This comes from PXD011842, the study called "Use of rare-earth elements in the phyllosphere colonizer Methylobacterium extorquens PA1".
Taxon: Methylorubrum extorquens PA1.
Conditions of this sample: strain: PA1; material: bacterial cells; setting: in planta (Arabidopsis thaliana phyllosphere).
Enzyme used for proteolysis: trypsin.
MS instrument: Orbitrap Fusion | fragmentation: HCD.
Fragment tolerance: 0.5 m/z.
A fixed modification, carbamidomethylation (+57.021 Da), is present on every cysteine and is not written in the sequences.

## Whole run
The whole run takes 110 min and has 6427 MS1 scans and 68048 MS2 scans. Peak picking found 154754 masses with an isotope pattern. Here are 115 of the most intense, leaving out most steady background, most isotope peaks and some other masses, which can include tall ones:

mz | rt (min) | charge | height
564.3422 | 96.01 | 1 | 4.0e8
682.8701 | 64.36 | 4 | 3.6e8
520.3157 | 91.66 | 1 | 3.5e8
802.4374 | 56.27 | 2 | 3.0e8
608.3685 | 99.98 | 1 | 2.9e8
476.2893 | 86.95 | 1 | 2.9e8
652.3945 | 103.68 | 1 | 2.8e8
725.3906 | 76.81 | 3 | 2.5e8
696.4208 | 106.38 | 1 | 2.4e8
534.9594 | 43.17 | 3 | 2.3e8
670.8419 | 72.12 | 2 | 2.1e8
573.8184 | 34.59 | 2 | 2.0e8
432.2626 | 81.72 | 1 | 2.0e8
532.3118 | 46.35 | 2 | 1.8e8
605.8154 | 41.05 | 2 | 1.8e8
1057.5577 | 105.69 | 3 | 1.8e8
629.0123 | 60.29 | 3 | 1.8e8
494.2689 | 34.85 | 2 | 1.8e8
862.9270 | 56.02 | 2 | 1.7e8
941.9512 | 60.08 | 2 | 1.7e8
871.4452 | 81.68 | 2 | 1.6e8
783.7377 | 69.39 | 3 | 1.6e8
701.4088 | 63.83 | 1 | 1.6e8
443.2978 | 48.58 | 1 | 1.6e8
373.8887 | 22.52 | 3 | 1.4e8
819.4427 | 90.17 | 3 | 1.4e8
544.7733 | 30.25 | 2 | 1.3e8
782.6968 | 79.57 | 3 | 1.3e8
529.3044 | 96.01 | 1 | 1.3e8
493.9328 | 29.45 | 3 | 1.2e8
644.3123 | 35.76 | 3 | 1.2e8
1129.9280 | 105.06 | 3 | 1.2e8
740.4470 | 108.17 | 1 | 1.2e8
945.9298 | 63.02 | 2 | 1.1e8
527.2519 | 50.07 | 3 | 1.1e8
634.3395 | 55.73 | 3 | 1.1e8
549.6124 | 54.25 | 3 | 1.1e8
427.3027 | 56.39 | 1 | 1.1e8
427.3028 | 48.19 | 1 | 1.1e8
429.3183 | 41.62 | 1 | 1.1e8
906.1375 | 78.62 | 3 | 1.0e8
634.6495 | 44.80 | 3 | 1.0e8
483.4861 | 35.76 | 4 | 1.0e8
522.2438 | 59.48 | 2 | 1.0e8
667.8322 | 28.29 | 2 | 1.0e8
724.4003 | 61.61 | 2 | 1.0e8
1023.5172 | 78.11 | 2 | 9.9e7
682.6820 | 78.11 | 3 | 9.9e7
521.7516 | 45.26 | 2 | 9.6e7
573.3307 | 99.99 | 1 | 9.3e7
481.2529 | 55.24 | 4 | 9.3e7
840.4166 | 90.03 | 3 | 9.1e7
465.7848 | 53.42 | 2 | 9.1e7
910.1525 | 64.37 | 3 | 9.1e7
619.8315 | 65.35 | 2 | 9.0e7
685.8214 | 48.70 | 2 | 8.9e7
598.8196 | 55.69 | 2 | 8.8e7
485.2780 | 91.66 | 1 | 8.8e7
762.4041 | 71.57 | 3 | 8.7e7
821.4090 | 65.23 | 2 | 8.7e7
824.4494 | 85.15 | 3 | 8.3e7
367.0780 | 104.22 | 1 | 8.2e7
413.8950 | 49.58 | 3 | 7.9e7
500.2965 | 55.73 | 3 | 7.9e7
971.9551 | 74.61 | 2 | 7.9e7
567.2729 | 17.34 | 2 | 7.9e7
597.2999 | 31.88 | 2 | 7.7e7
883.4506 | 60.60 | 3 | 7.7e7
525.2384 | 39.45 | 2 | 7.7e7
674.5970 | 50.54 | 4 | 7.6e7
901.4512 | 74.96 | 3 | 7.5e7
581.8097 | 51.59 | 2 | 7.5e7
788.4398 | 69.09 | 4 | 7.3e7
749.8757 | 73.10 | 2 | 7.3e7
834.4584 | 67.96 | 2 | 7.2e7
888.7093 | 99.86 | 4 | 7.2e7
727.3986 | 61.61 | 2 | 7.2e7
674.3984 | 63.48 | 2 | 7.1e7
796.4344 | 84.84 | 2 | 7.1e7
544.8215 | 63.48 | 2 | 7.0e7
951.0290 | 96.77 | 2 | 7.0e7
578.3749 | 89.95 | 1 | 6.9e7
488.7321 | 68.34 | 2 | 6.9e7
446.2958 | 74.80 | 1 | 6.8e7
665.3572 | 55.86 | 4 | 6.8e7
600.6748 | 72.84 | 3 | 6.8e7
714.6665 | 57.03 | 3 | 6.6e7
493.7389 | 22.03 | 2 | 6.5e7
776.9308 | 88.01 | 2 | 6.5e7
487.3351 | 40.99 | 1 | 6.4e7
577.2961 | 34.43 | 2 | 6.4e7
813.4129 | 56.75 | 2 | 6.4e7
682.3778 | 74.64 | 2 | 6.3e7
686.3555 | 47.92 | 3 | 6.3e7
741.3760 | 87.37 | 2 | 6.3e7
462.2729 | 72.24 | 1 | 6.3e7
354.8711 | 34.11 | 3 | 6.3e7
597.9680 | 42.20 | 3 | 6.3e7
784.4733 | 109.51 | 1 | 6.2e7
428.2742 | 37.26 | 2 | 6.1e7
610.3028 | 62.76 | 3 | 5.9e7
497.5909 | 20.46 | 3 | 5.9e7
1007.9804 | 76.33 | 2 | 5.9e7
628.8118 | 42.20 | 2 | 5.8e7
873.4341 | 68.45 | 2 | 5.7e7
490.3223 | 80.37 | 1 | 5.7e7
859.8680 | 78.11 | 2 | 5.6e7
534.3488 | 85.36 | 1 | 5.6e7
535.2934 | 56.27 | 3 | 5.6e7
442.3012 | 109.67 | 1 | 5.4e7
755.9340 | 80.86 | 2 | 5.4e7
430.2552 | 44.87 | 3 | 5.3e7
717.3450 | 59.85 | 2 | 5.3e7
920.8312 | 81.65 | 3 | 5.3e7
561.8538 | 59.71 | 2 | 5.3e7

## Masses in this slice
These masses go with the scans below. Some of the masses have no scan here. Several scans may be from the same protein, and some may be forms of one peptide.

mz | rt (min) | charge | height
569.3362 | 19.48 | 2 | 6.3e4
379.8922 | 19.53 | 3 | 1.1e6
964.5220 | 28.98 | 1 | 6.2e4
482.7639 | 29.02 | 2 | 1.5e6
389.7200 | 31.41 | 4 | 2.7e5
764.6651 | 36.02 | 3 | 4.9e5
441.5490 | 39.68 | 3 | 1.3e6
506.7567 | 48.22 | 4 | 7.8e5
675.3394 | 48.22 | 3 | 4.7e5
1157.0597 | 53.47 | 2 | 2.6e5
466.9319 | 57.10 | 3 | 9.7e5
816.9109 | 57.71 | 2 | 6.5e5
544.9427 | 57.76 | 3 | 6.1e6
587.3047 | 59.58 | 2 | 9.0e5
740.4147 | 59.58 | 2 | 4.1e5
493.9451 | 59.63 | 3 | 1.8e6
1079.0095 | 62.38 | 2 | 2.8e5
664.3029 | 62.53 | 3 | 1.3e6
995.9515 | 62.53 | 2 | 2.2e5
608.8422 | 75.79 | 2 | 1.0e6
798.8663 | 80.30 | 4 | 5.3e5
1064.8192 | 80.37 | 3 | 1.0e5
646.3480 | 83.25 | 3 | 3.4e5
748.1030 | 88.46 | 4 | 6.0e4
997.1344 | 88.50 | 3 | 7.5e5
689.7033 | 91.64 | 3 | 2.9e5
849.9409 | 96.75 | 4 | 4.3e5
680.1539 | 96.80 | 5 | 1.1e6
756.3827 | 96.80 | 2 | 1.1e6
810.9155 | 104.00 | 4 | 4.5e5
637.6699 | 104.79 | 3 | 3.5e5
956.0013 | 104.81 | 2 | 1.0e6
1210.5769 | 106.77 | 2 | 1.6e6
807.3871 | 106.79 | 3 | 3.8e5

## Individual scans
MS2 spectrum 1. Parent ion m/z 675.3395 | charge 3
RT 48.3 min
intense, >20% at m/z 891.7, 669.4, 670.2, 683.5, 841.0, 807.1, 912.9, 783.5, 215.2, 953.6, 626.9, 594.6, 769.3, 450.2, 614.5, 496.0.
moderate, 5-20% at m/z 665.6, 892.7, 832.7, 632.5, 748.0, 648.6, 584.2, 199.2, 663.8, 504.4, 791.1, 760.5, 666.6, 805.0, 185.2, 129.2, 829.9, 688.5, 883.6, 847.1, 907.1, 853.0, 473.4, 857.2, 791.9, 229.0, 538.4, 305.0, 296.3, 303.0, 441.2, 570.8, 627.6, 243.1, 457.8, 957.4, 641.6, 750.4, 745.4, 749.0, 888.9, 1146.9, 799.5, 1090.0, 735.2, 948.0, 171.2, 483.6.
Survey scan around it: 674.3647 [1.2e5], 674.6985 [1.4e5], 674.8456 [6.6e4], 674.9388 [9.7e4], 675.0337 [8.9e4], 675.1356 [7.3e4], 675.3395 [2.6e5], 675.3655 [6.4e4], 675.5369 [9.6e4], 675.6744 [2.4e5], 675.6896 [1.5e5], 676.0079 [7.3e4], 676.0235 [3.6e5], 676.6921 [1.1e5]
Best hit: ELTDAEIREHGLDLEQR
Estimated confidence: 99%
Close rivals: n/a
Source protein: Uncharacterized protein (BK022_08780, A0A1S1P6M5, Methylorubrum extorquens)
Matched peaks: a2 = 215.2 | b2 = 243.1 | y2 = 303.0 | b4-H2O = 441.2 | y16 3+ = 632.5 | precursor-H2O 3+ = 669.4 | y11 2+ = 683.5 | y12 2+ = 748.0 | y13 2+ = 783.5 | y14 2+ = 841.0 | y15 2+ = 891.7 | y16 2+ = 948.0

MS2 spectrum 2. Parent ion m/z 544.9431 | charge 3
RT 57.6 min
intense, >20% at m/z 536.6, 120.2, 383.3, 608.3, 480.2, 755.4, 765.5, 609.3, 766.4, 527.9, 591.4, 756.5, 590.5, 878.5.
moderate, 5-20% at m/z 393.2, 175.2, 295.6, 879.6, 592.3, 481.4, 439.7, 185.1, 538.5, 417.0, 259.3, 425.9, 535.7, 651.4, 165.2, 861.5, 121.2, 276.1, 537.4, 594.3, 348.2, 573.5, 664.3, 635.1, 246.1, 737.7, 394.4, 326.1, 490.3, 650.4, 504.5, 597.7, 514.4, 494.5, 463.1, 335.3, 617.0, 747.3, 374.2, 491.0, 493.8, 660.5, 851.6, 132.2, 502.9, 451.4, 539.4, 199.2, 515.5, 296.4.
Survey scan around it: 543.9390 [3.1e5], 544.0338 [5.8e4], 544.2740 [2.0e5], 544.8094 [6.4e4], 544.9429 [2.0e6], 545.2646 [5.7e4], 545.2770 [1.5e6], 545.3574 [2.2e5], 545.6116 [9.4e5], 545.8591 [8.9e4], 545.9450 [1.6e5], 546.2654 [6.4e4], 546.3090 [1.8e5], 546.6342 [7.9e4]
Best hit: PLHSTNDLFQSFAR
Estimated confidence: 99%
Close rivals: n/a
Source protein: PrkA family serine protein kinase (BK022_07615, A0A1S1P685, Methylorubrum extorquens)
Matched peaks: imm F = 120.2 | y1 = 175.2 | y2 = 246.1 | b3 = 348.2 | b7 2+ = 383.3 | y3 = 393.2 | y7-H2O 2+ = 425.9 | b8 2+ = 439.7 | y4 = 480.2 | y4 isotope = 481.4 | y5 = 608.3 | b6 = 650.4 | b7-H2O = 747.3 | y6 = 755.4 | y6 isotope = 756.5 | b7 = 765.5 | b8 = 878.5

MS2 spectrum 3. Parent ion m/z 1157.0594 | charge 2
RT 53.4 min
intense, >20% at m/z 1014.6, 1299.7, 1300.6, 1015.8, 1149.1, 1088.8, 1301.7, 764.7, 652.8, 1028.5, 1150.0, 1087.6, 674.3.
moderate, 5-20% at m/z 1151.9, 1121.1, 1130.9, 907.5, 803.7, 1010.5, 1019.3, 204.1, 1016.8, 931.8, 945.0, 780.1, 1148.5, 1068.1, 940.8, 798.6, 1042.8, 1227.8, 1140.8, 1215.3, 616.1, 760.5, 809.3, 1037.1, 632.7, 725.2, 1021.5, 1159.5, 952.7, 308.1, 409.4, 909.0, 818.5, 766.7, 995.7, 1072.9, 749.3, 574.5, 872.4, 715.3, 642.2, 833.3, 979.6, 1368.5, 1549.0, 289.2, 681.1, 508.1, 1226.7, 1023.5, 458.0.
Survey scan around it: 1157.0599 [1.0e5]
Best hit: RLETLSQADPDAYSYSGGLNR
Estimated confidence: 90%
Close rivals: n/a
Source protein: PrkA family serine protein kinase (BK022_07615, A0A1S1P685, Methylorubrum extorquens)
Matched peaks: y2 = 289.2 | y17 2+ = 907.5 | b9 = 1014.6 | y10 = 1087.6 | precursor-H2O 2+ = 1148.5 | b11 = 1226.7 | y12 = 1299.7 | y12 isotope = 1300.6

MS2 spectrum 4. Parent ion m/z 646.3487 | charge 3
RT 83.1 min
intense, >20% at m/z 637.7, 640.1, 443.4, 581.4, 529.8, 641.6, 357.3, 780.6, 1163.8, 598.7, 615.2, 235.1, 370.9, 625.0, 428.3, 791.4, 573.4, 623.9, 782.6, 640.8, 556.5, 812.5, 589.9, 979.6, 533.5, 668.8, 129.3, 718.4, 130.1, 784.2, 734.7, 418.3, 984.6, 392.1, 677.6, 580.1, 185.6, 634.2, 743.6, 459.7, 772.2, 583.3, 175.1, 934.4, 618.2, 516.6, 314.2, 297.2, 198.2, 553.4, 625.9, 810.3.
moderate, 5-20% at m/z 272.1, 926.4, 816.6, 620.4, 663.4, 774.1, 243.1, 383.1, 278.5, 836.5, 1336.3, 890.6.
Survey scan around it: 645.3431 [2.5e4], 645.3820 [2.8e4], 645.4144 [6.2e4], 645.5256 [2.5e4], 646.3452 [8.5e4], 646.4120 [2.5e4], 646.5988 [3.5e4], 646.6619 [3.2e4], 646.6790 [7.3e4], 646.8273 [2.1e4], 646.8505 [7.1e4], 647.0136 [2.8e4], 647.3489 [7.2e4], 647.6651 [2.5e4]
Best hit: ANQGVLEFVEM(+15.99)FKAPIK
Estimated confidence: 90%
Close rivals: n/a
Source protein: PrkA family serine protein kinase (BK022_07615, A0A1S1P685, Methylorubrum extorquens)
Matched peaks: b3-NH3 = 297.2 | b3 = 314.2 | y3 = 357.3 | y4 = 428.3 | y5 = 556.5 | b6 = 583.3 | b11 2+ = 618.2 | precursor-H2O 3+ = 640.8 | y12 2+ = 734.7 | y13 2+ = 784.2 | y14 2+ = 812.5 | y8 = 979.6

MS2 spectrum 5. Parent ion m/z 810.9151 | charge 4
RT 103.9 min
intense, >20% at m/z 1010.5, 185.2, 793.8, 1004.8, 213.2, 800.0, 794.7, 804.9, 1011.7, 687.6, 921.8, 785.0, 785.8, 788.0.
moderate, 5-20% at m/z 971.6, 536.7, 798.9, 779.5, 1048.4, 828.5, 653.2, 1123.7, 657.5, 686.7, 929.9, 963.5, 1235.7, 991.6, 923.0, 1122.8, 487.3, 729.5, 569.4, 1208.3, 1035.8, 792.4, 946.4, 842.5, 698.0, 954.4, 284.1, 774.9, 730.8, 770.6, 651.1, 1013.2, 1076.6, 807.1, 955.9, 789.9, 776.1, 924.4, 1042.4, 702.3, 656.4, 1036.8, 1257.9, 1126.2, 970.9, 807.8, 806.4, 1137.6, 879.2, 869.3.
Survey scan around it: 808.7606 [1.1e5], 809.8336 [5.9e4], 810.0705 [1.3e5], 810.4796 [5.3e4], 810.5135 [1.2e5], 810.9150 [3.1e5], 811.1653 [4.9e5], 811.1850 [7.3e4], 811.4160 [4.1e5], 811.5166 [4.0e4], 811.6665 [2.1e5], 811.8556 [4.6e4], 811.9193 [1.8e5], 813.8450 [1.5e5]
Best hit: VLAATFNHDTTEVSADPVHLMYVLEQAIR
Estimated confidence: 99%
Close rivals: n/a
Source protein: PrkA family serine protein kinase (BK022_07615, A0A1S1P685, Methylorubrum extorquens)
Matched peaks: a2 = 185.2 | b2 = 213.2 | b3 = 284.1 | y4 = 487.3 | b12 2+ = 651.1 | y6 = 729.5 | b15-H2O 2+ = 770.6 | b15 2+ = 779.5 | y13 2+ = 785.0 | y7 = 828.5 | y14 2+ = 842.5 | y16 2+ = 921.8 | y17 2+ = 970.9 | y8 = 991.6 | y27 3+ = 1010.5 | y18 2+ = 1035.8 | y9 = 1122.8 | y10 = 1235.7

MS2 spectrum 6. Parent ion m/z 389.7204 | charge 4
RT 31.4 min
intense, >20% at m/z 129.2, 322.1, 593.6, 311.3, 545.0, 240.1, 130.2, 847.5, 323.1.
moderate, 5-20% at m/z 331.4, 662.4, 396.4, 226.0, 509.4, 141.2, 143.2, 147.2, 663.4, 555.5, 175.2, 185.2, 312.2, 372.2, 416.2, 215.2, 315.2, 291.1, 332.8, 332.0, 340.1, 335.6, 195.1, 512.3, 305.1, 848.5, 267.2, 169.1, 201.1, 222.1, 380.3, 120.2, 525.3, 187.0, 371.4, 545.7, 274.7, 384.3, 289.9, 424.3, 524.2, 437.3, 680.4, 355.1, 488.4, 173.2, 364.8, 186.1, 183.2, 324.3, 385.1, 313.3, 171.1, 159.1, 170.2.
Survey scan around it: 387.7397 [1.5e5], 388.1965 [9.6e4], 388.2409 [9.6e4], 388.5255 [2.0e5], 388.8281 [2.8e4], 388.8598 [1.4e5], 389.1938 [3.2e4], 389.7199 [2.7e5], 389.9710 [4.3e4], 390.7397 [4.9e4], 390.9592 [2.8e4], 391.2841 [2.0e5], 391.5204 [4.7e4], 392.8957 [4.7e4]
Best hit: IEKPAGIANPKDFR
Estimated confidence: 99%
Close rivals: n/a
Source protein: PrkA family serine protein kinase (BK022_07615, A0A1S1P685, Methylorubrum extorquens)
Matched peaks: imm F = 120.2 | y1 = 175.2 | a2 = 215.2 | y2 = 322.1 | b3 = 371.4 | y7 2+ = 424.3 | y3 = 437.3 | y9 2+ = 509.4 | y10 2+ = 545.0 | y11 2+ = 593.6 | y5 = 662.4 | y7 = 847.5 | y7 isotope = 848.5

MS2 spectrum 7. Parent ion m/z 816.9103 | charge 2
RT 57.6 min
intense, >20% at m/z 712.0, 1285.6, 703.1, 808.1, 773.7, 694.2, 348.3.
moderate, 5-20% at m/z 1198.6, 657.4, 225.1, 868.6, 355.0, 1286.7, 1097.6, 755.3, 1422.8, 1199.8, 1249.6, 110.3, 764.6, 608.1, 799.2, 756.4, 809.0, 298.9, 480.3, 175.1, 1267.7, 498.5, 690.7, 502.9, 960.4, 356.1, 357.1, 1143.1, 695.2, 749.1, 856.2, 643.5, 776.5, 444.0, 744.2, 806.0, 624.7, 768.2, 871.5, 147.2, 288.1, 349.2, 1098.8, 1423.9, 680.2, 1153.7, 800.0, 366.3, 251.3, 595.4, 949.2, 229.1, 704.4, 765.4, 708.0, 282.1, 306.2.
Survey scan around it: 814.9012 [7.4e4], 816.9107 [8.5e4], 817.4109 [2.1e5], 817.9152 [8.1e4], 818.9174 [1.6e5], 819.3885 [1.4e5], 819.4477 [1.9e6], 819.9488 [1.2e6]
Same neutral mass as scan 2, in a different charge state and at about the same time. The peaks in common include that scan's b3, y1, y4 and y6.
Best hit: PLHSTNDLFQSFAR
Estimated confidence: 99%
Close rivals: n/a
Source protein: PrkA family serine protein kinase (BK022_07615, A0A1S1P685, Methylorubrum extorquens)
Matched peaks: imm H = 110.3 | y1 = 175.1 | y2-NH3 = 229.1 | b3 = 348.3 | y4 = 480.3 | y11 2+ = 643.5 | y12-H2O 2+ = 703.1 | y12 2+ = 712.0 | y6 = 755.3 | precursor-H2O 2+ = 808.1 | y7 = 868.6 | y9 = 1097.6 | b10 = 1153.7 | y10 = 1198.6 | y10 isotope = 1199.8 | y11-H2O = 1267.7 | y11 = 1285.6 | y11 isotope = 1286.7 | y12 = 1422.8 | y12 isotope = 1423.9

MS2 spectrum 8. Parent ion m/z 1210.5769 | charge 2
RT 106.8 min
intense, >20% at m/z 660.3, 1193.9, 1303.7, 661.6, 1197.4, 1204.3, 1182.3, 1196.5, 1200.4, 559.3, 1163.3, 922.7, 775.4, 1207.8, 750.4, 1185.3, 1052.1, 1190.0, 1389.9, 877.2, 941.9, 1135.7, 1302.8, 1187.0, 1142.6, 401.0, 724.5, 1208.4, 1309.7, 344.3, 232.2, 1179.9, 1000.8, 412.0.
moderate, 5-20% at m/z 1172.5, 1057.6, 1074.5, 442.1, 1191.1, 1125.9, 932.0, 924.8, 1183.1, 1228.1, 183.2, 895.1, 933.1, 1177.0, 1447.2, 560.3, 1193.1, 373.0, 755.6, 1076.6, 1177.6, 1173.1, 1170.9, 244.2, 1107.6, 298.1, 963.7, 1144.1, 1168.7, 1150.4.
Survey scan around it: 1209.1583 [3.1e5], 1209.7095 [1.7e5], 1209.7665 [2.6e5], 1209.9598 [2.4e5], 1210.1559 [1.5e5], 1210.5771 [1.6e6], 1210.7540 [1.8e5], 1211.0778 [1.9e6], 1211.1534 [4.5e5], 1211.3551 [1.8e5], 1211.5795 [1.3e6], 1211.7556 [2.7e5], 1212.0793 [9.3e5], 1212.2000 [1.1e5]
Best hit: AGDEVSPVFESPLGLFDPEAMGR
Estimated confidence: 90%
Close rivals: n/a
Source protein: PrkA family serine protein kinase (BK022_07615, A0A1S1P685, Methylorubrum extorquens)
Matched peaks: y2 = 232.2 | b3 = 244.2 | b6 = 559.3 | b6 isotope = 560.3 | y6 = 660.3 | b8 = 755.6 | y7 = 775.4 | y17-H2O 2+ or y8 = 922.7 | y12 = 1302.8 | y13 = 1389.9

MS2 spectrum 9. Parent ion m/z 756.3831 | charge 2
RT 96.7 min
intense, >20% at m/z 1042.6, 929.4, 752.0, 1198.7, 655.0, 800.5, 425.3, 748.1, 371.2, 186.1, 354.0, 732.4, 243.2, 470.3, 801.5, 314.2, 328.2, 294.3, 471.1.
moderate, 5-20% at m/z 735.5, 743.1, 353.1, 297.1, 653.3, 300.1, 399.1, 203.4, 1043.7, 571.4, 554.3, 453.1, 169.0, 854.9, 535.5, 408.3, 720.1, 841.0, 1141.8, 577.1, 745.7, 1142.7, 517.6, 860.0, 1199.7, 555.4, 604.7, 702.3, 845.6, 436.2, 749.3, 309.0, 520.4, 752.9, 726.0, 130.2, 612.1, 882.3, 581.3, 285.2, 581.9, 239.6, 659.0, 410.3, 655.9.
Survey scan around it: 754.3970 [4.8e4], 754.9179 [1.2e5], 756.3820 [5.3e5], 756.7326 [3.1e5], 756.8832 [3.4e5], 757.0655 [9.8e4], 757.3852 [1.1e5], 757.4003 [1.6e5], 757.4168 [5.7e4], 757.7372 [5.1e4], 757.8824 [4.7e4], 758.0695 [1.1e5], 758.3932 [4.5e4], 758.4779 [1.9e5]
Compared with scan 4, this peptide measures about 425.27 Da lighter. Shared peaks include scan 4's b3. Moved by the same mass, divided by the ion's charge: that scan's y8 to 554.3 (y4 here), y13 2+ to 571.4 (y9 2+ here).
Best hit: ANQGVLEFVEMFK
Estimated confidence: 99%
Close rivals: n/a
Source protein: PrkA family serine protein kinase (BK022_07615, A0A1S1P685, Methylorubrum extorquens)
Matched peaks: y1-NH3 = 130.2 | b2-NH3 = 169.0 | b2 = 186.1 | y2 = 294.3 | b3-NH3 = 297.1 | b3 = 314.2 | b4-H2O = 353.1 | b4 = 371.2 | y3-NH3 = 408.3 | y3 = 425.3 | b5-NH3 = 453.1 | b5 = 470.3 | y4 = 554.3 | y9 2+ = 571.4 | y5 = 653.3 | y11-H2O 2+ = 655.0 | y6 = 800.5 | y6 isotope = 801.5 | y7 = 929.4 | y8 = 1042.6 | y8 isotope = 1043.7 | y9 = 1141.8 | y10 = 1198.7 | y10 isotope = 1199.7

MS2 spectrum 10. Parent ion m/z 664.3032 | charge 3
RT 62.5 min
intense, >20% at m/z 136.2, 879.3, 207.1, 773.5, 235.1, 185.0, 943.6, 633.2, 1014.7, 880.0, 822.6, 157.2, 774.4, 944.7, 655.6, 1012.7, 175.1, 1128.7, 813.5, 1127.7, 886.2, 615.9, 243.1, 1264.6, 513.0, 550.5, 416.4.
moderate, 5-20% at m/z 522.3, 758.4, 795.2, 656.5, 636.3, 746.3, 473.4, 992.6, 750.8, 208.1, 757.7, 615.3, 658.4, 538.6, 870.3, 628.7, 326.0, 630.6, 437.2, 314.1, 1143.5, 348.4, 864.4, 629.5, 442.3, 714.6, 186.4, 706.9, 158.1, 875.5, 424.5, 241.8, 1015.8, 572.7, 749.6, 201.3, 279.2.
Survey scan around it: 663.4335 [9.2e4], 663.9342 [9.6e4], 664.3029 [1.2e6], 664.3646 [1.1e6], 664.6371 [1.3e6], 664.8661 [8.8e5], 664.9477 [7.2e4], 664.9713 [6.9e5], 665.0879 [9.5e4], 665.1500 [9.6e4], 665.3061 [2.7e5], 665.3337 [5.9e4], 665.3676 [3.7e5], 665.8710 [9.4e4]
Best hit: AYLESYHDYGQNLFDR
Estimated confidence: 99%
Close rivals: n/a
Source protein: PrkA family serine protein kinase (BK022_07615, A0A1S1P685, Methylorubrum extorquens)
Matched peaks: imm Y = 136.2 | y1-H2O = 157.2 | y1 = 175.1 | a2 = 207.1 | b2 = 235.1 | b3 = 348.4 | y3 = 437.2 | y4 = 550.5 | y10 2+ = 633.2 | b11-H2O 2+ = 655.6 | y11 2+ = 714.6 | y12 2+ = 757.7 | y13 2+ = 822.6 | b7 = 864.4 | y14 2+ = 879.3 | y8 = 1012.7 | y9 = 1127.7 | y10 = 1264.6

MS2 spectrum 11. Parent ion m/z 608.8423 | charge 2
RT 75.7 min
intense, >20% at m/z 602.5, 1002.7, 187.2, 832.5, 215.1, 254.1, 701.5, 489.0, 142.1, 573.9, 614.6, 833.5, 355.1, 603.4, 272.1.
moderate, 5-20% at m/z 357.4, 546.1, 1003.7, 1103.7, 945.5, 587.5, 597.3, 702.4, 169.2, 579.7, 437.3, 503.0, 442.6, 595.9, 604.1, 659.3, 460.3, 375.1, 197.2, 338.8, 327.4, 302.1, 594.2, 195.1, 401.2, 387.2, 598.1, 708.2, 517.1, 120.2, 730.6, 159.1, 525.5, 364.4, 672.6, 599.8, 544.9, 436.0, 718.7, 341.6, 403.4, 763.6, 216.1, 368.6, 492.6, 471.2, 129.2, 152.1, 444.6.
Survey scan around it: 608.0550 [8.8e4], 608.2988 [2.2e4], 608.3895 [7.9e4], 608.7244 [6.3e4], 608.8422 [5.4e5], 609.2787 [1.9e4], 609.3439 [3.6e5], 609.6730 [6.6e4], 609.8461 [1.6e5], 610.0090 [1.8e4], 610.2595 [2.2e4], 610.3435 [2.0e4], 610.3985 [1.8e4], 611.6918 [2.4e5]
Best hit: LTGLMSPWALK
Estimated confidence: 99%
Close rivals: n/a
Source protein: PrkA family serine protein kinase (BK022_07615, A0A1S1P685, Methylorubrum extorquens)
Matched peaks: y1-H2O = 129.2 | imm W = 159.1 | a2 = 187.2 | b2-H2O = 197.2 | b2 = 215.1 | b3-H2O = 254.1 | b3 = 272.1 | a4 = 357.4 | y4 = 517.1 | precursor-H2O 2+ = 599.8 | y5 = 614.6 | y6 = 701.5 | y6 isotope = 702.4 | y7 = 832.5 | y7 isotope = 833.5 | y8 = 945.5 | y9 = 1002.7 | y9 isotope = 1003.7 | y10 = 1103.7

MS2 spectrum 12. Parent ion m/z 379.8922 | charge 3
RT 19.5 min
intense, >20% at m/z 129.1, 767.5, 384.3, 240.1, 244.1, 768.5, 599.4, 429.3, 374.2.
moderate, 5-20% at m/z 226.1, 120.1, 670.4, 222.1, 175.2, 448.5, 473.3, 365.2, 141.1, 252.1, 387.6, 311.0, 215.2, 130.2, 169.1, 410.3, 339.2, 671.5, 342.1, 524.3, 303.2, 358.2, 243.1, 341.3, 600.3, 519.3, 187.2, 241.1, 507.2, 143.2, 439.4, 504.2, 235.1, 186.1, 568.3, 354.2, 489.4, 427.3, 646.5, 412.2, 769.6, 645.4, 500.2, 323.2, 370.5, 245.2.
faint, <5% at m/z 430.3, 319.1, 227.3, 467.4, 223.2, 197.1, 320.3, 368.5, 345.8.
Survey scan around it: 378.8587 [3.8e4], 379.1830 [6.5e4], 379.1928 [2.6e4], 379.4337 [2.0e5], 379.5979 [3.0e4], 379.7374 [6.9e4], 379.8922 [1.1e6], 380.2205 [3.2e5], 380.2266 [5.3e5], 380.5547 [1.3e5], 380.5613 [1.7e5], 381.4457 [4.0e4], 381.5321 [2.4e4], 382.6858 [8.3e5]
Relative to scan 6, the neutral mass is about 418.20 Da lighter. Shifted by that mass, divided by the ion's charge: scan 6's y5 to 244.1 (y2 here), y7 to 429.3 (y4 here), y11 2+ to 384.3 (y8 2+ here).
Best hit: IEKPAGIANPK
Estimated confidence: 99%
Close rivals: n/a
Source protein: PrkA family serine protein kinase (BK022_07615, A0A1S1P685, Methylorubrum extorquens)
Matched peaks: y1-H2O = 129.1 | b3 2+ = 186.1 | a2 or y4 2+ = 215.2 | y2 = 244.1 | b3-NH3 = 354.2 | y3 = 358.2 | precursor-H2O 3+ = 374.2 | y8 2+ = 384.3 | y4 = 429.3 | y4 isotope = 430.3 | y9 2+ = 448.5 | y6 = 599.4 | y6 isotope = 600.3 | y7 = 670.4 | y7 isotope = 671.5 | y8 = 767.5 | y8 isotope = 768.5

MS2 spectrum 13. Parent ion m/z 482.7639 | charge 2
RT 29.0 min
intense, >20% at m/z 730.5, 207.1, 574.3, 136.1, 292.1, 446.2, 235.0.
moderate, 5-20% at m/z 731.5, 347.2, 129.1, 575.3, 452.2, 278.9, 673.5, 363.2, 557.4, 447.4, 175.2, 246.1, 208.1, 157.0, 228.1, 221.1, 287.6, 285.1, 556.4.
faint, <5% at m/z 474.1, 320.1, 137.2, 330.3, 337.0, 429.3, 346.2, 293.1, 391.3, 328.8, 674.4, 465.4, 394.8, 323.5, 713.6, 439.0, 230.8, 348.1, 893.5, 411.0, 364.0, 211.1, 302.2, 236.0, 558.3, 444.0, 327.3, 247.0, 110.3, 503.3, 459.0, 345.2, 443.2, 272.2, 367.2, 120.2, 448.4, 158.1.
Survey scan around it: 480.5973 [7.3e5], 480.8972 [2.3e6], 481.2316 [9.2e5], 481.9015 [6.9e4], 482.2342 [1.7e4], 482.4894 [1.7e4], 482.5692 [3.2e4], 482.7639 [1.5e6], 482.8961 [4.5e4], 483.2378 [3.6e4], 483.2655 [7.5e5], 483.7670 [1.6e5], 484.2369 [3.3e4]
Best hit: AYGVQVTAR
Estimated confidence: 99%
Close rivals: n/a
Source protein: Uncharacterized protein (BK022_08780, A0A1S1P6M5, Methylorubrum extorquens)
Matched peaks: imm Y = 136.1 | y1 = 175.2 | a2 = 207.1 | y2-H2O = 228.1 | b2 = 235.0 | y2 = 246.1 | y5-H2O 2+ = 278.9 | y5 2+ = 287.6 | b3 = 292.1 | y3-NH3 = 330.3 | y3 = 347.2 | a4 = 363.2 | b4 = 391.3 | y4-NH3 = 429.3 | y4 = 446.2 | y4 isotope = 447.4 | y5-H2O = 556.4 | y5-NH3 = 557.4 | y5-NH3 isotope = 558.3 | y5 = 574.3 | y5 isotope = 575.3 | y6 = 673.5 | y6 isotope = 674.4 | y7 = 730.5 | y7 isotope = 731.5 | y8 = 893.5

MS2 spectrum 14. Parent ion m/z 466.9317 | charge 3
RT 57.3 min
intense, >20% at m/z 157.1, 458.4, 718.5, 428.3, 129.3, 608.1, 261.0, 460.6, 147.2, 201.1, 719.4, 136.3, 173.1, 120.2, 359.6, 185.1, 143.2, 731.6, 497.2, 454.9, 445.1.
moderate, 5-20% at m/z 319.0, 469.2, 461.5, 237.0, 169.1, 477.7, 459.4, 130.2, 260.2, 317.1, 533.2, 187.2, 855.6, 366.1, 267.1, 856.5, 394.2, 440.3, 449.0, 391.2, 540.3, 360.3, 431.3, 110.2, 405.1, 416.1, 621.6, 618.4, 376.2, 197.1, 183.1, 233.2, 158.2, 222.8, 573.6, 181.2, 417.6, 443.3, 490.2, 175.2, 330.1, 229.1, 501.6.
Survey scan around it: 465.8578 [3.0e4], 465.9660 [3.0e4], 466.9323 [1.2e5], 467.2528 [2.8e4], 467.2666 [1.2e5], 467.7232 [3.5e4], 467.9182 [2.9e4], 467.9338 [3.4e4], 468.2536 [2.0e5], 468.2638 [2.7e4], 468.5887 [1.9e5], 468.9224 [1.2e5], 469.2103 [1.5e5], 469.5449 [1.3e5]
Best hit: ALMEVHPVYVLK
Estimated confidence: 98%
Close rivals: n/a
Source protein: PrkA family serine protein kinase (BK022_07615, A0A1S1P685, Methylorubrum extorquens)
Matched peaks: imm H = 110.2 | y1-H2O = 129.3 | y1 = 147.2 | a2 = 157.1 | b2 = 185.1 | y2 = 260.2 | y7 2+ = 428.3 | b4 = 445.1 | y8 2+ = 477.7 | y10 2+ = 608.1 | y5 = 621.6 | y6 = 718.5 | y6 isotope = 719.4 | y7 = 855.6

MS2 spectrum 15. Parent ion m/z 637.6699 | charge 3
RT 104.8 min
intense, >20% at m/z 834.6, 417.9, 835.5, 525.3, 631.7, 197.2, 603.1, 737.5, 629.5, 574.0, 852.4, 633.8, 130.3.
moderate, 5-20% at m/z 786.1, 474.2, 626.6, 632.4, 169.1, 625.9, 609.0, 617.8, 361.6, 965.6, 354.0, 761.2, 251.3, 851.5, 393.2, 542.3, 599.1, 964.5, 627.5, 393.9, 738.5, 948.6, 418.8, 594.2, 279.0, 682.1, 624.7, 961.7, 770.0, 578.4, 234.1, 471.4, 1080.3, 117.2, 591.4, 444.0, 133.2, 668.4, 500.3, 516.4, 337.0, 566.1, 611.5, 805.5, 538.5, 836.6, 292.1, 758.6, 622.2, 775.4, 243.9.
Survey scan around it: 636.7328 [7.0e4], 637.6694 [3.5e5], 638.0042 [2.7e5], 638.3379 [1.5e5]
Best hit: MFSQVEELLPVISFGSK
Estimated confidence: 90%
Close rivals: n/a
Source protein: PrkA family serine protein kinase (BK022_07615, A0A1S1P685, Methylorubrum extorquens)
Matched peaks: y2 = 234.1 | a2 = 251.3 | y8 2+ = 417.9 | y5 = 525.3 | y7 = 737.5 | y7 isotope = 738.5 | y8 = 834.6 | y8 isotope = 835.5 | b7 = 851.5 | b8 = 964.5

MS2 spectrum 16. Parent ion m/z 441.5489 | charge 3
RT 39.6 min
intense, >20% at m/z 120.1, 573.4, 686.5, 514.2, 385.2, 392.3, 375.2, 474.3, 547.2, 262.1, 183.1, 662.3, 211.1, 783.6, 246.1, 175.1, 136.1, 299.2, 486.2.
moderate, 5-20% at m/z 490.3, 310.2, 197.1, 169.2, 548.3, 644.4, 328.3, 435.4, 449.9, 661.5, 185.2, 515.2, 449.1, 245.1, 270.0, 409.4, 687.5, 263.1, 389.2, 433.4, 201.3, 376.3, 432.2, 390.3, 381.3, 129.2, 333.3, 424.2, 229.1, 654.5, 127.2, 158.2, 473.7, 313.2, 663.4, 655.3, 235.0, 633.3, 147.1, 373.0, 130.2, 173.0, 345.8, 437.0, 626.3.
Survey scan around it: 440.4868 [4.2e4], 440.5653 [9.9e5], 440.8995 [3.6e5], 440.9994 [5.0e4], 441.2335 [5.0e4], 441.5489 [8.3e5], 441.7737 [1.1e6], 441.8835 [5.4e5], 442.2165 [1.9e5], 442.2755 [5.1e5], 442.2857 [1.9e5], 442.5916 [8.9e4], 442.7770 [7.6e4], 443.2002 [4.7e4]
Best hit: RLDEFDGDISR
Estimated confidence: 99%
Close rivals: n/a
Source protein: PrkA family serine protein kinase (BK022_07615, A0A1S1P685, Methylorubrum extorquens)
Matched peaks: imm F = 120.1 | a1 = 129.2 | y1 = 175.1 | y2-NH3 = 245.1 | y2 = 262.1 | y3 = 375.2 | y3 isotope = 376.3 | b3 = 385.2 | a4 = 486.2 | y4 = 490.3 | b4 = 514.2 | b4 isotope = 515.2 | y5 = 547.2 | y5 isotope = 548.3 | y6 = 662.3 | y6 isotope = 663.4

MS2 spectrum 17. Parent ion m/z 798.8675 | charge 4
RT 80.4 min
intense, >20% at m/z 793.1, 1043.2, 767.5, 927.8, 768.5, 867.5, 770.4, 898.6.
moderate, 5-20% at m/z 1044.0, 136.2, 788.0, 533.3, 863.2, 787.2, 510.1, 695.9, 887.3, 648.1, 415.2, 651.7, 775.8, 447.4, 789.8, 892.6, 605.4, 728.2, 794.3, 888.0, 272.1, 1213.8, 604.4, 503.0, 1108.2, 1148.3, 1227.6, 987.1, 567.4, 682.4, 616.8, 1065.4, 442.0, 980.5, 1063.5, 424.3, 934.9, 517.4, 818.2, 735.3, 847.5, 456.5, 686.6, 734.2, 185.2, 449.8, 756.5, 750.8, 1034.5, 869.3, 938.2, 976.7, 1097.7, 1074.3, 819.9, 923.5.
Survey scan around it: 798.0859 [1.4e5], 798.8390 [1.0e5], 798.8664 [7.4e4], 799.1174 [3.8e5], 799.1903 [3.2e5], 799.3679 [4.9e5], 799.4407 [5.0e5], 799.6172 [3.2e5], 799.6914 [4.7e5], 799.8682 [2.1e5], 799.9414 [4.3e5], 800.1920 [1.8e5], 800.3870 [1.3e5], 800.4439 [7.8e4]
Best hit: RDTEMTLSEYLEACRDNPLMYASAAER
Estimated confidence: 99%
Close rivals: n/a
Source protein: PrkA family serine protein kinase (BK022_07615, A0A1S1P685, Methylorubrum extorquens)
Matched peaks: imm Y = 136.2 | b2 = 272.1 | b7 2+ = 424.3 | y8 2+ = 449.8 | y5 = 533.3 | y6 = 604.4 | b17 3+ = 695.9 | b6 = 734.2 | b12 2+ = 735.3 | y7 = 767.5 | y7 isotope = 768.5 | b13 2+ = 770.4 | b7 = 847.5 | y15 2+ = 863.2 | y8 = 898.6 | y16 2+ = 927.8 | b17 2+ = 1043.2 | b9 = 1063.5 | b19 2+ = 1148.3 | b20 2+ = 1213.8

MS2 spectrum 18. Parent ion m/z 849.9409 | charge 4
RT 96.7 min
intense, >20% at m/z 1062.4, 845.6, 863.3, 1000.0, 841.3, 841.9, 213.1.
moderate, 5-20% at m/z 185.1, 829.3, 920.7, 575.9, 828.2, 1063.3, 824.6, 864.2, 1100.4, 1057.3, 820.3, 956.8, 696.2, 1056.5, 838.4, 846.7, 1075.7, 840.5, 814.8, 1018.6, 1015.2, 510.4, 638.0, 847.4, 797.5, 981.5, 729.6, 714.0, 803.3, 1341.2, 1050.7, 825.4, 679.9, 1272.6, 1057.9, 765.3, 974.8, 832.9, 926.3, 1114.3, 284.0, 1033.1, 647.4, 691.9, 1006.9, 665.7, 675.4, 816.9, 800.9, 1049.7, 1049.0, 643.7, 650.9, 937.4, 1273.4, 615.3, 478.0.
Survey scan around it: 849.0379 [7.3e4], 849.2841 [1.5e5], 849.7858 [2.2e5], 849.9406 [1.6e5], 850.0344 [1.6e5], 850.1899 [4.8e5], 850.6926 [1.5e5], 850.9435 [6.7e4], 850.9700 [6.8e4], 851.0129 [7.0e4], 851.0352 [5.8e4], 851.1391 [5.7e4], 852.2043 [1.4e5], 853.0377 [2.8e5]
Relative to scan 5, this peptide measures about 156.10 Da heavier. The peaks in common include that scan's b2, b3 and b12 2+. Moved by the same mass, divided by the ion's charge: scan 5's y13 2+ to 863.3 (y14 2+ here), y14 2+ to 920.7 (y15 2+ here), y16 2+ to 1000.0 (y17 2+ here), y17 2+ to 1049.0 (y18 2+ here), y27 3+ to 1062.4 (y28 3+ here).
Best hit: VLAATFNHDTTEVSADPVHLMYVLEQAIRR
Estimated confidence: 99%
Close rivals: n/a
Source protein: PrkA family serine protein kinase (BK022_07615, A0A1S1P685, Methylorubrum extorquens)
Matched peaks: a2 = 185.1 | b2 = 213.1 | b3 = 284.0 | y16 3+ = 638.0 | b12 2+ = 650.9 | y13 2+ = 814.8 | b16-H2O 2+ = 828.2 | b23 3+ = 838.4 | precursor-H2O 4+ = 845.6 | y14 2+ = 863.3 | y15 2+ = 920.7 | y17 2+ = 1000.0 | y26 3+ = 1015.2 | y18 2+ = 1049.0 | y28 3+ = 1062.4

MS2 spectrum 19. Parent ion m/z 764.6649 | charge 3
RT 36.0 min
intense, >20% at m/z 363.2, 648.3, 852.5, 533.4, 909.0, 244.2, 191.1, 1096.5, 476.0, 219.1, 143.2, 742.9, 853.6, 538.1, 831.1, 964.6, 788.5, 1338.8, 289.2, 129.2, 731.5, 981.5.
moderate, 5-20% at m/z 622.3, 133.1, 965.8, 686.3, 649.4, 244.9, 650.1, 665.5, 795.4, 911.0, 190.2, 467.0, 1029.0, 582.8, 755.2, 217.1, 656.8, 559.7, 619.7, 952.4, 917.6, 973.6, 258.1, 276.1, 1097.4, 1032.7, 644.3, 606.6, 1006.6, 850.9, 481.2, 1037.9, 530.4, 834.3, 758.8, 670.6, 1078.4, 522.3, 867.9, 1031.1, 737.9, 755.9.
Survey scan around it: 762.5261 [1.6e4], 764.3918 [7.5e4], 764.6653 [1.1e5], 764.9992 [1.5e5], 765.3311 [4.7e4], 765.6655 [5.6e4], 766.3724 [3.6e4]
Best hit: SMQEYKDTGGVDEGM(+15.99)DGISTR
Estimated confidence: 99%
Close rivals: n/a
Source protein: PrkA family serine protein kinase (BK022_07615, A0A1S1P685, Methylorubrum extorquens)
Matched peaks: a2 = 191.1 | b2 = 219.1 | y2-H2O = 258.1 | y2 = 276.1 | y3 = 363.2 | b4 or y4 = 476.0 | y5 = 533.4 | y17 3+ = 606.6 | y6 = 648.3 | y6 isotope = 649.4 | b12 2+ = 656.8 | precursor-H2O 3+ = 758.8 | y7 = 795.4 | y8-H2O = 834.3 | y8 = 852.5 | y8 isotope = 853.6 | y17 2+ or b17 2+ = 909.0 | y18 2+ = 973.6 | y9 = 981.5 | y19 2+ = 1037.9 | y10 = 1096.5

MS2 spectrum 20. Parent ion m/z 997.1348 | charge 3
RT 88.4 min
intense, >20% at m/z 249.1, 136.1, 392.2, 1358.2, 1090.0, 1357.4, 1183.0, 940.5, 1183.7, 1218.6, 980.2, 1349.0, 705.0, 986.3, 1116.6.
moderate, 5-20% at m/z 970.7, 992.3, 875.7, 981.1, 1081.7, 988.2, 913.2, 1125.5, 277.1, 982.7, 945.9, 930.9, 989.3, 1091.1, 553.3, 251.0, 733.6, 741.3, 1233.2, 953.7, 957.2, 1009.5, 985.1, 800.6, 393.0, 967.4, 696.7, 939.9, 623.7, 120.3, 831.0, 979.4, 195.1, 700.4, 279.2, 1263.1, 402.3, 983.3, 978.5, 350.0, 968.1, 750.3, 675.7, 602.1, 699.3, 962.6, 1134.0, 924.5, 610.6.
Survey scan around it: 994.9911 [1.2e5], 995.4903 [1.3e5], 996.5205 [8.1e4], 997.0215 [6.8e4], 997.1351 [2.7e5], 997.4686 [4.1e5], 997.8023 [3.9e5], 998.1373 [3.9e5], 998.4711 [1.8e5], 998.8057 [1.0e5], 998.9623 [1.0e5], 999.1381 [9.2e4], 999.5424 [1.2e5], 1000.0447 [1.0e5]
Best hit: YIDYADAWIEDQDFKDAETGQLLNR
Estimated confidence: 99%
Close rivals: n/a
Source protein: PrkA family serine protein kinase (BK022_07615, A0A1S1P685, Methylorubrum extorquens)
Matched peaks: imm F = 120.3 | imm Y = 136.1 | a2 = 249.1 | b2 = 277.1 | b3 = 392.2 | b3 isotope = 393.0 | y3 = 402.3 | y12 2+ = 696.7 | y6 = 700.4 | b6 = 741.3 | y15 2+ = 875.7 | y16 2+ = 939.9 | y18 2+ = 1090.0 | y10 = 1116.6 | y19 2+ = 1125.5 | y20 2+ = 1183.0 | y23 2+ = 1357.4

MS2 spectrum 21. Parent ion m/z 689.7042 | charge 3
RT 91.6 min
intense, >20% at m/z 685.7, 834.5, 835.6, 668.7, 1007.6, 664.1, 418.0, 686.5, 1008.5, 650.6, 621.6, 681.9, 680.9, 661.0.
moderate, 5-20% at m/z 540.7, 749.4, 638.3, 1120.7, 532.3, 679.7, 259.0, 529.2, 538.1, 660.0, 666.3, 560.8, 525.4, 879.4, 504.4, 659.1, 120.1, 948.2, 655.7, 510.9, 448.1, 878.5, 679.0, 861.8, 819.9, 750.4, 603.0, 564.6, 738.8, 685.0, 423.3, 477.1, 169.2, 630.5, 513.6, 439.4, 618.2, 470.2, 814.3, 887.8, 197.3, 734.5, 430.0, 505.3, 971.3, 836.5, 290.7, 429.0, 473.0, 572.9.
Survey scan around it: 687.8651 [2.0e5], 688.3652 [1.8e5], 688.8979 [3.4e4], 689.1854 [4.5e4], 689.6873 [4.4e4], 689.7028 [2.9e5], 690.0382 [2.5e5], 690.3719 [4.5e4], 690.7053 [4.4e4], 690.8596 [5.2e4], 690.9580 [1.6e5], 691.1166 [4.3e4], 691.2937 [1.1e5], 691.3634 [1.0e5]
Compared with scan 15, the neutral mass is about 156.10 Da heavier. The peaks in common include scan 15's y5 and y8. Shifted by that mass: that scan's b7 to 1007.6 (b8 here), b8 to 1120.7 (b9 here).
Best hit: RMFSQVEELLPVISFGSK
Estimated confidence: 99%
Close rivals: n/a
Source protein: PrkA family serine protein kinase (BK022_07615, A0A1S1P685, Methylorubrum extorquens)
Matched peaks: imm F = 120.1 | b4-H2O or b8 2+ = 504.4 | y5 = 525.4 | b9 2+ = 560.8 | y6 = 638.3 | b5 = 650.6 | y12 2+ = 660.0 | b11 2+ = 666.3 | b6 = 749.4 | b6 isotope = 750.4 | y8 = 834.5 | y8 isotope = 835.6 | b7 = 878.5 | b8 = 1007.6 | b9 = 1120.7

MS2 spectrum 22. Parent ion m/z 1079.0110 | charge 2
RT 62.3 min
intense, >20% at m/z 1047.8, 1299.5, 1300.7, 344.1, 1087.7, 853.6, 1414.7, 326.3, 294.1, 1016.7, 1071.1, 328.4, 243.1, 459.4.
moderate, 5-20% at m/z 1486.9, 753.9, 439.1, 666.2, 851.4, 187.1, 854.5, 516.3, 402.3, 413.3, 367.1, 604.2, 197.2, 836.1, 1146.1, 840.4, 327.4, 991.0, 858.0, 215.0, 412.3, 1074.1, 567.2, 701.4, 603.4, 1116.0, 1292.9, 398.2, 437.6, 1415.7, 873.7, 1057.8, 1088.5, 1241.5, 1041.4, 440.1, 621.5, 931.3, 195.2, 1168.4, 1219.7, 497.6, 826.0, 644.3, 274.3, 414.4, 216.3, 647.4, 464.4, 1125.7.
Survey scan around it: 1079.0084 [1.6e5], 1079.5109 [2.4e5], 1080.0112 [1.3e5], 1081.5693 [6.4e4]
Best hit: LETLSQADPDAYSYSGGLNR
Estimated confidence: 99%
Close rivals: n/a
Source protein: PrkA family serine protein kinase (BK022_07615, A0A1S1P685, Methylorubrum extorquens)
Matched peaks: a2 = 215.0 | b2 = 243.1 | b3-H2O = 326.3 | b3 = 344.1 | y3 = 402.3 | y4 = 459.4 | y5 = 516.3 | y6 = 603.4 | a6 = 644.3 | b8-H2O = 840.4 | y8 = 853.6 | y8 isotope = 854.5 | y9 = 1016.7 | y10 = 1087.7 | y10 isotope = 1088.5 | y12 = 1299.5 | y12 isotope = 1300.7 | y13 = 1414.7 | y13 isotope = 1415.7

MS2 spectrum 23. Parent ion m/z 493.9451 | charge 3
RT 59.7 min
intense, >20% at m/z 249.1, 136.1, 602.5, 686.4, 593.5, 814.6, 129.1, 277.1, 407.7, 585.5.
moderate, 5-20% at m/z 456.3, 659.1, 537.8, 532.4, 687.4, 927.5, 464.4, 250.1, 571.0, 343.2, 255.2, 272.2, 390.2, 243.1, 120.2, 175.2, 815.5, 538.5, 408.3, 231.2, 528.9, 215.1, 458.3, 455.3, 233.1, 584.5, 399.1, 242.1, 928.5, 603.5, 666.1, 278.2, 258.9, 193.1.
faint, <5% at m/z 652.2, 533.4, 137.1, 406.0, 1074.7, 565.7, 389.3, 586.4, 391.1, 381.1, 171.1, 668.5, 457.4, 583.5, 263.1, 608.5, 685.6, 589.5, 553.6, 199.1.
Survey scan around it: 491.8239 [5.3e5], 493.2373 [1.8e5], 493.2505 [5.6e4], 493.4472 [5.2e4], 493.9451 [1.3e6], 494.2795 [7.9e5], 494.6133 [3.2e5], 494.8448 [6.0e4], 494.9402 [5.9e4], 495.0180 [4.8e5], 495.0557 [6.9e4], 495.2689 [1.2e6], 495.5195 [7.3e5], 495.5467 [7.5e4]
Best hit: YIEFIKTELAPR
Estimated confidence: 99%
Close rivals: n/a
Source protein: PrkA family serine protein kinase (BK022_07615, A0A1S1P685, Methylorubrum extorquens)
Matched peaks: imm F = 120.2 | imm Y = 136.1 | y1 = 175.2 | a2 = 249.1 | y2-NH3 = 255.2 | y2 = 272.2 | b2 = 277.1 | y3 = 343.2 | y7 2+ = 407.7 | y4 = 456.3 | y4 isotope = 457.4 | y8 2+ = 464.4 | y9 2+ = 537.8 | y5 = 585.5 | y5 isotope = 586.4 | y10-H2O 2+ = 593.5 | y10 2+ = 602.5 | y11 2+ = 659.1 | y6 = 686.4 | y6 isotope = 687.4 | y7 = 814.6 | y7 isotope = 815.5 | y8 = 927.5 | y8 isotope = 928.5 | y9 = 1074.7

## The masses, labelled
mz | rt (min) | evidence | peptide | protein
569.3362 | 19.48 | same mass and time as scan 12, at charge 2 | IEKPAGIANPK | PrkA family serine protein kinase (A0A1S1P685)
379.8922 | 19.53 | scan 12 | IEKPAGIANPK | PrkA family serine protein kinase (A0A1S1P685)
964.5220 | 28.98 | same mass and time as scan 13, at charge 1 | AYGVQVTAR | Uncharacterized protein (A0A1S1P6M5)
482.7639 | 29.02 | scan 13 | AYGVQVTAR | Uncharacterized protein (A0A1S1P6M5)
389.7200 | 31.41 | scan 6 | IEKPAGIANPKDFR | PrkA family serine protein kinase (A0A1S1P685)
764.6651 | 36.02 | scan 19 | SMQEYKDTGGVDEGM(+15.99)DGISTR | PrkA family serine protein kinase (A0A1S1P685)
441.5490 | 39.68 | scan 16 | RLDEFDGDISR | PrkA family serine protein kinase (A0A1S1P685)
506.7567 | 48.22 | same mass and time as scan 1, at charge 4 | ELTDAEIREHGLDLEQR | Uncharacterized protein (A0A1S1P6M5)
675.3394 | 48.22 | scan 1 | ELTDAEIREHGLDLEQR | Uncharacterized protein (A0A1S1P6M5)
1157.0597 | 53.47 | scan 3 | RLETLSQADPDAYSYSGGLNR | PrkA family serine protein kinase (A0A1S1P685)
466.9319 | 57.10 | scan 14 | ALMEVHPVYVLK | PrkA family serine protein kinase (A0A1S1P685)
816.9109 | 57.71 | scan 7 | PLHSTNDLFQSFAR | PrkA family serine protein kinase (A0A1S1P685)
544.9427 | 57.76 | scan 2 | PLHSTNDLFQSFAR | PrkA family serine protein kinase (A0A1S1P685)
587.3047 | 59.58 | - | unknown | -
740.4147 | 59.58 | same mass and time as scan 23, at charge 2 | YIEFIKTELAPR | PrkA family serine protein kinase (A0A1S1P685)
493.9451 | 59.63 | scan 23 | YIEFIKTELAPR | PrkA family serine protein kinase (A0A1S1P685)
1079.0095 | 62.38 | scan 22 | LETLSQADPDAYSYSGGLNR | PrkA family serine protein kinase (A0A1S1P685)
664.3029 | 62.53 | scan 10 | AYLESYHDYGQNLFDR | PrkA family serine protein kinase (A0A1S1P685)
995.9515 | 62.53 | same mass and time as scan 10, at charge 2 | AYLESYHDYGQNLFDR | PrkA family serine protein kinase (A0A1S1P685)
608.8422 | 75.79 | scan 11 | LTGLMSPWALK | PrkA family serine protein kinase (A0A1S1P685)
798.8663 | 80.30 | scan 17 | RDTEMTLSEYLEACRDNPLMYASAAER | PrkA family serine protein kinase (A0A1S1P685)
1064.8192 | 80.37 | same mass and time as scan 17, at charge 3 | RDTEMTLSEYLEACRDNPLMYASAAER | PrkA family serine protein kinase (A0A1S1P685)
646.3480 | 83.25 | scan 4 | ANQGVLEFVEM(+15.99)FKAPIK | PrkA family serine protein kinase (A0A1S1P685)
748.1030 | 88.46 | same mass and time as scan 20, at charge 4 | YIDYADAWIEDQDFKDAETGQLLNR | PrkA family serine protein kinase (A0A1S1P685)
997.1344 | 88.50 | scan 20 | YIDYADAWIEDQDFKDAETGQLLNR | PrkA family serine protein kinase (A0A1S1P685)
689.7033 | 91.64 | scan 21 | RMFSQVEELLPVISFGSK | PrkA family serine protein kinase (A0A1S1P685)
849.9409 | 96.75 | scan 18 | VLAATFNHDTTEVSADPVHLMYVLEQAIRR | PrkA family serine protein kinase (A0A1S1P685)
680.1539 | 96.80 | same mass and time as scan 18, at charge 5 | VLAATFNHDTTEVSADPVHLMYVLEQAIRR | PrkA family serine protein kinase (A0A1S1P685)
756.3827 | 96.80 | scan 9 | ANQGVLEFVEMFK | PrkA family serine protein kinase (A0A1S1P685)
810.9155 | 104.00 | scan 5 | VLAATFNHDTTEVSADPVHLMYVLEQAIR | PrkA family serine protein kinase (A0A1S1P685)
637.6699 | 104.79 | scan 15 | MFSQVEELLPVISFGSK | PrkA family serine protein kinase (A0A1S1P685)
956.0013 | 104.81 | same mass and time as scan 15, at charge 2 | MFSQVEELLPVISFGSK | PrkA family serine protein kinase (A0A1S1P685)
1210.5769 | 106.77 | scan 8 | AGDEVSPVFESPLGLFDPEAMGR | PrkA family serine protein kinase (A0A1S1P685)
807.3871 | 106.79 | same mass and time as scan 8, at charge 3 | AGDEVSPVFESPLGLFDPEAMGR | PrkA family serine protein kinase (A0A1S1P685)

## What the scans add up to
- Scans 1 and 13: 2 peptides of Uncharacterized protein (BK022_08780, A0A1S1P6M5, Methylorubrum extorquens). These scans cover residues 4-12 and 53-69 of its 80 residues.
- Scans 2, 3, 4, 5, 6, 7, 8, 9, 10, 11, 12, 14, 15, 16, 17, 18, 19, 20, 21, 22 and 23: 20 peptides of PrkA family serine protein kinase (BK022_07615, A0A1S1P685, Methylorubrum extorquens). These scans cover residues 2-15, 21-47, 131-165, 178-199, 239-276, 408-428, 433-462, 473-484, 496-536, 546-559 and 593-610 of its 650 residues.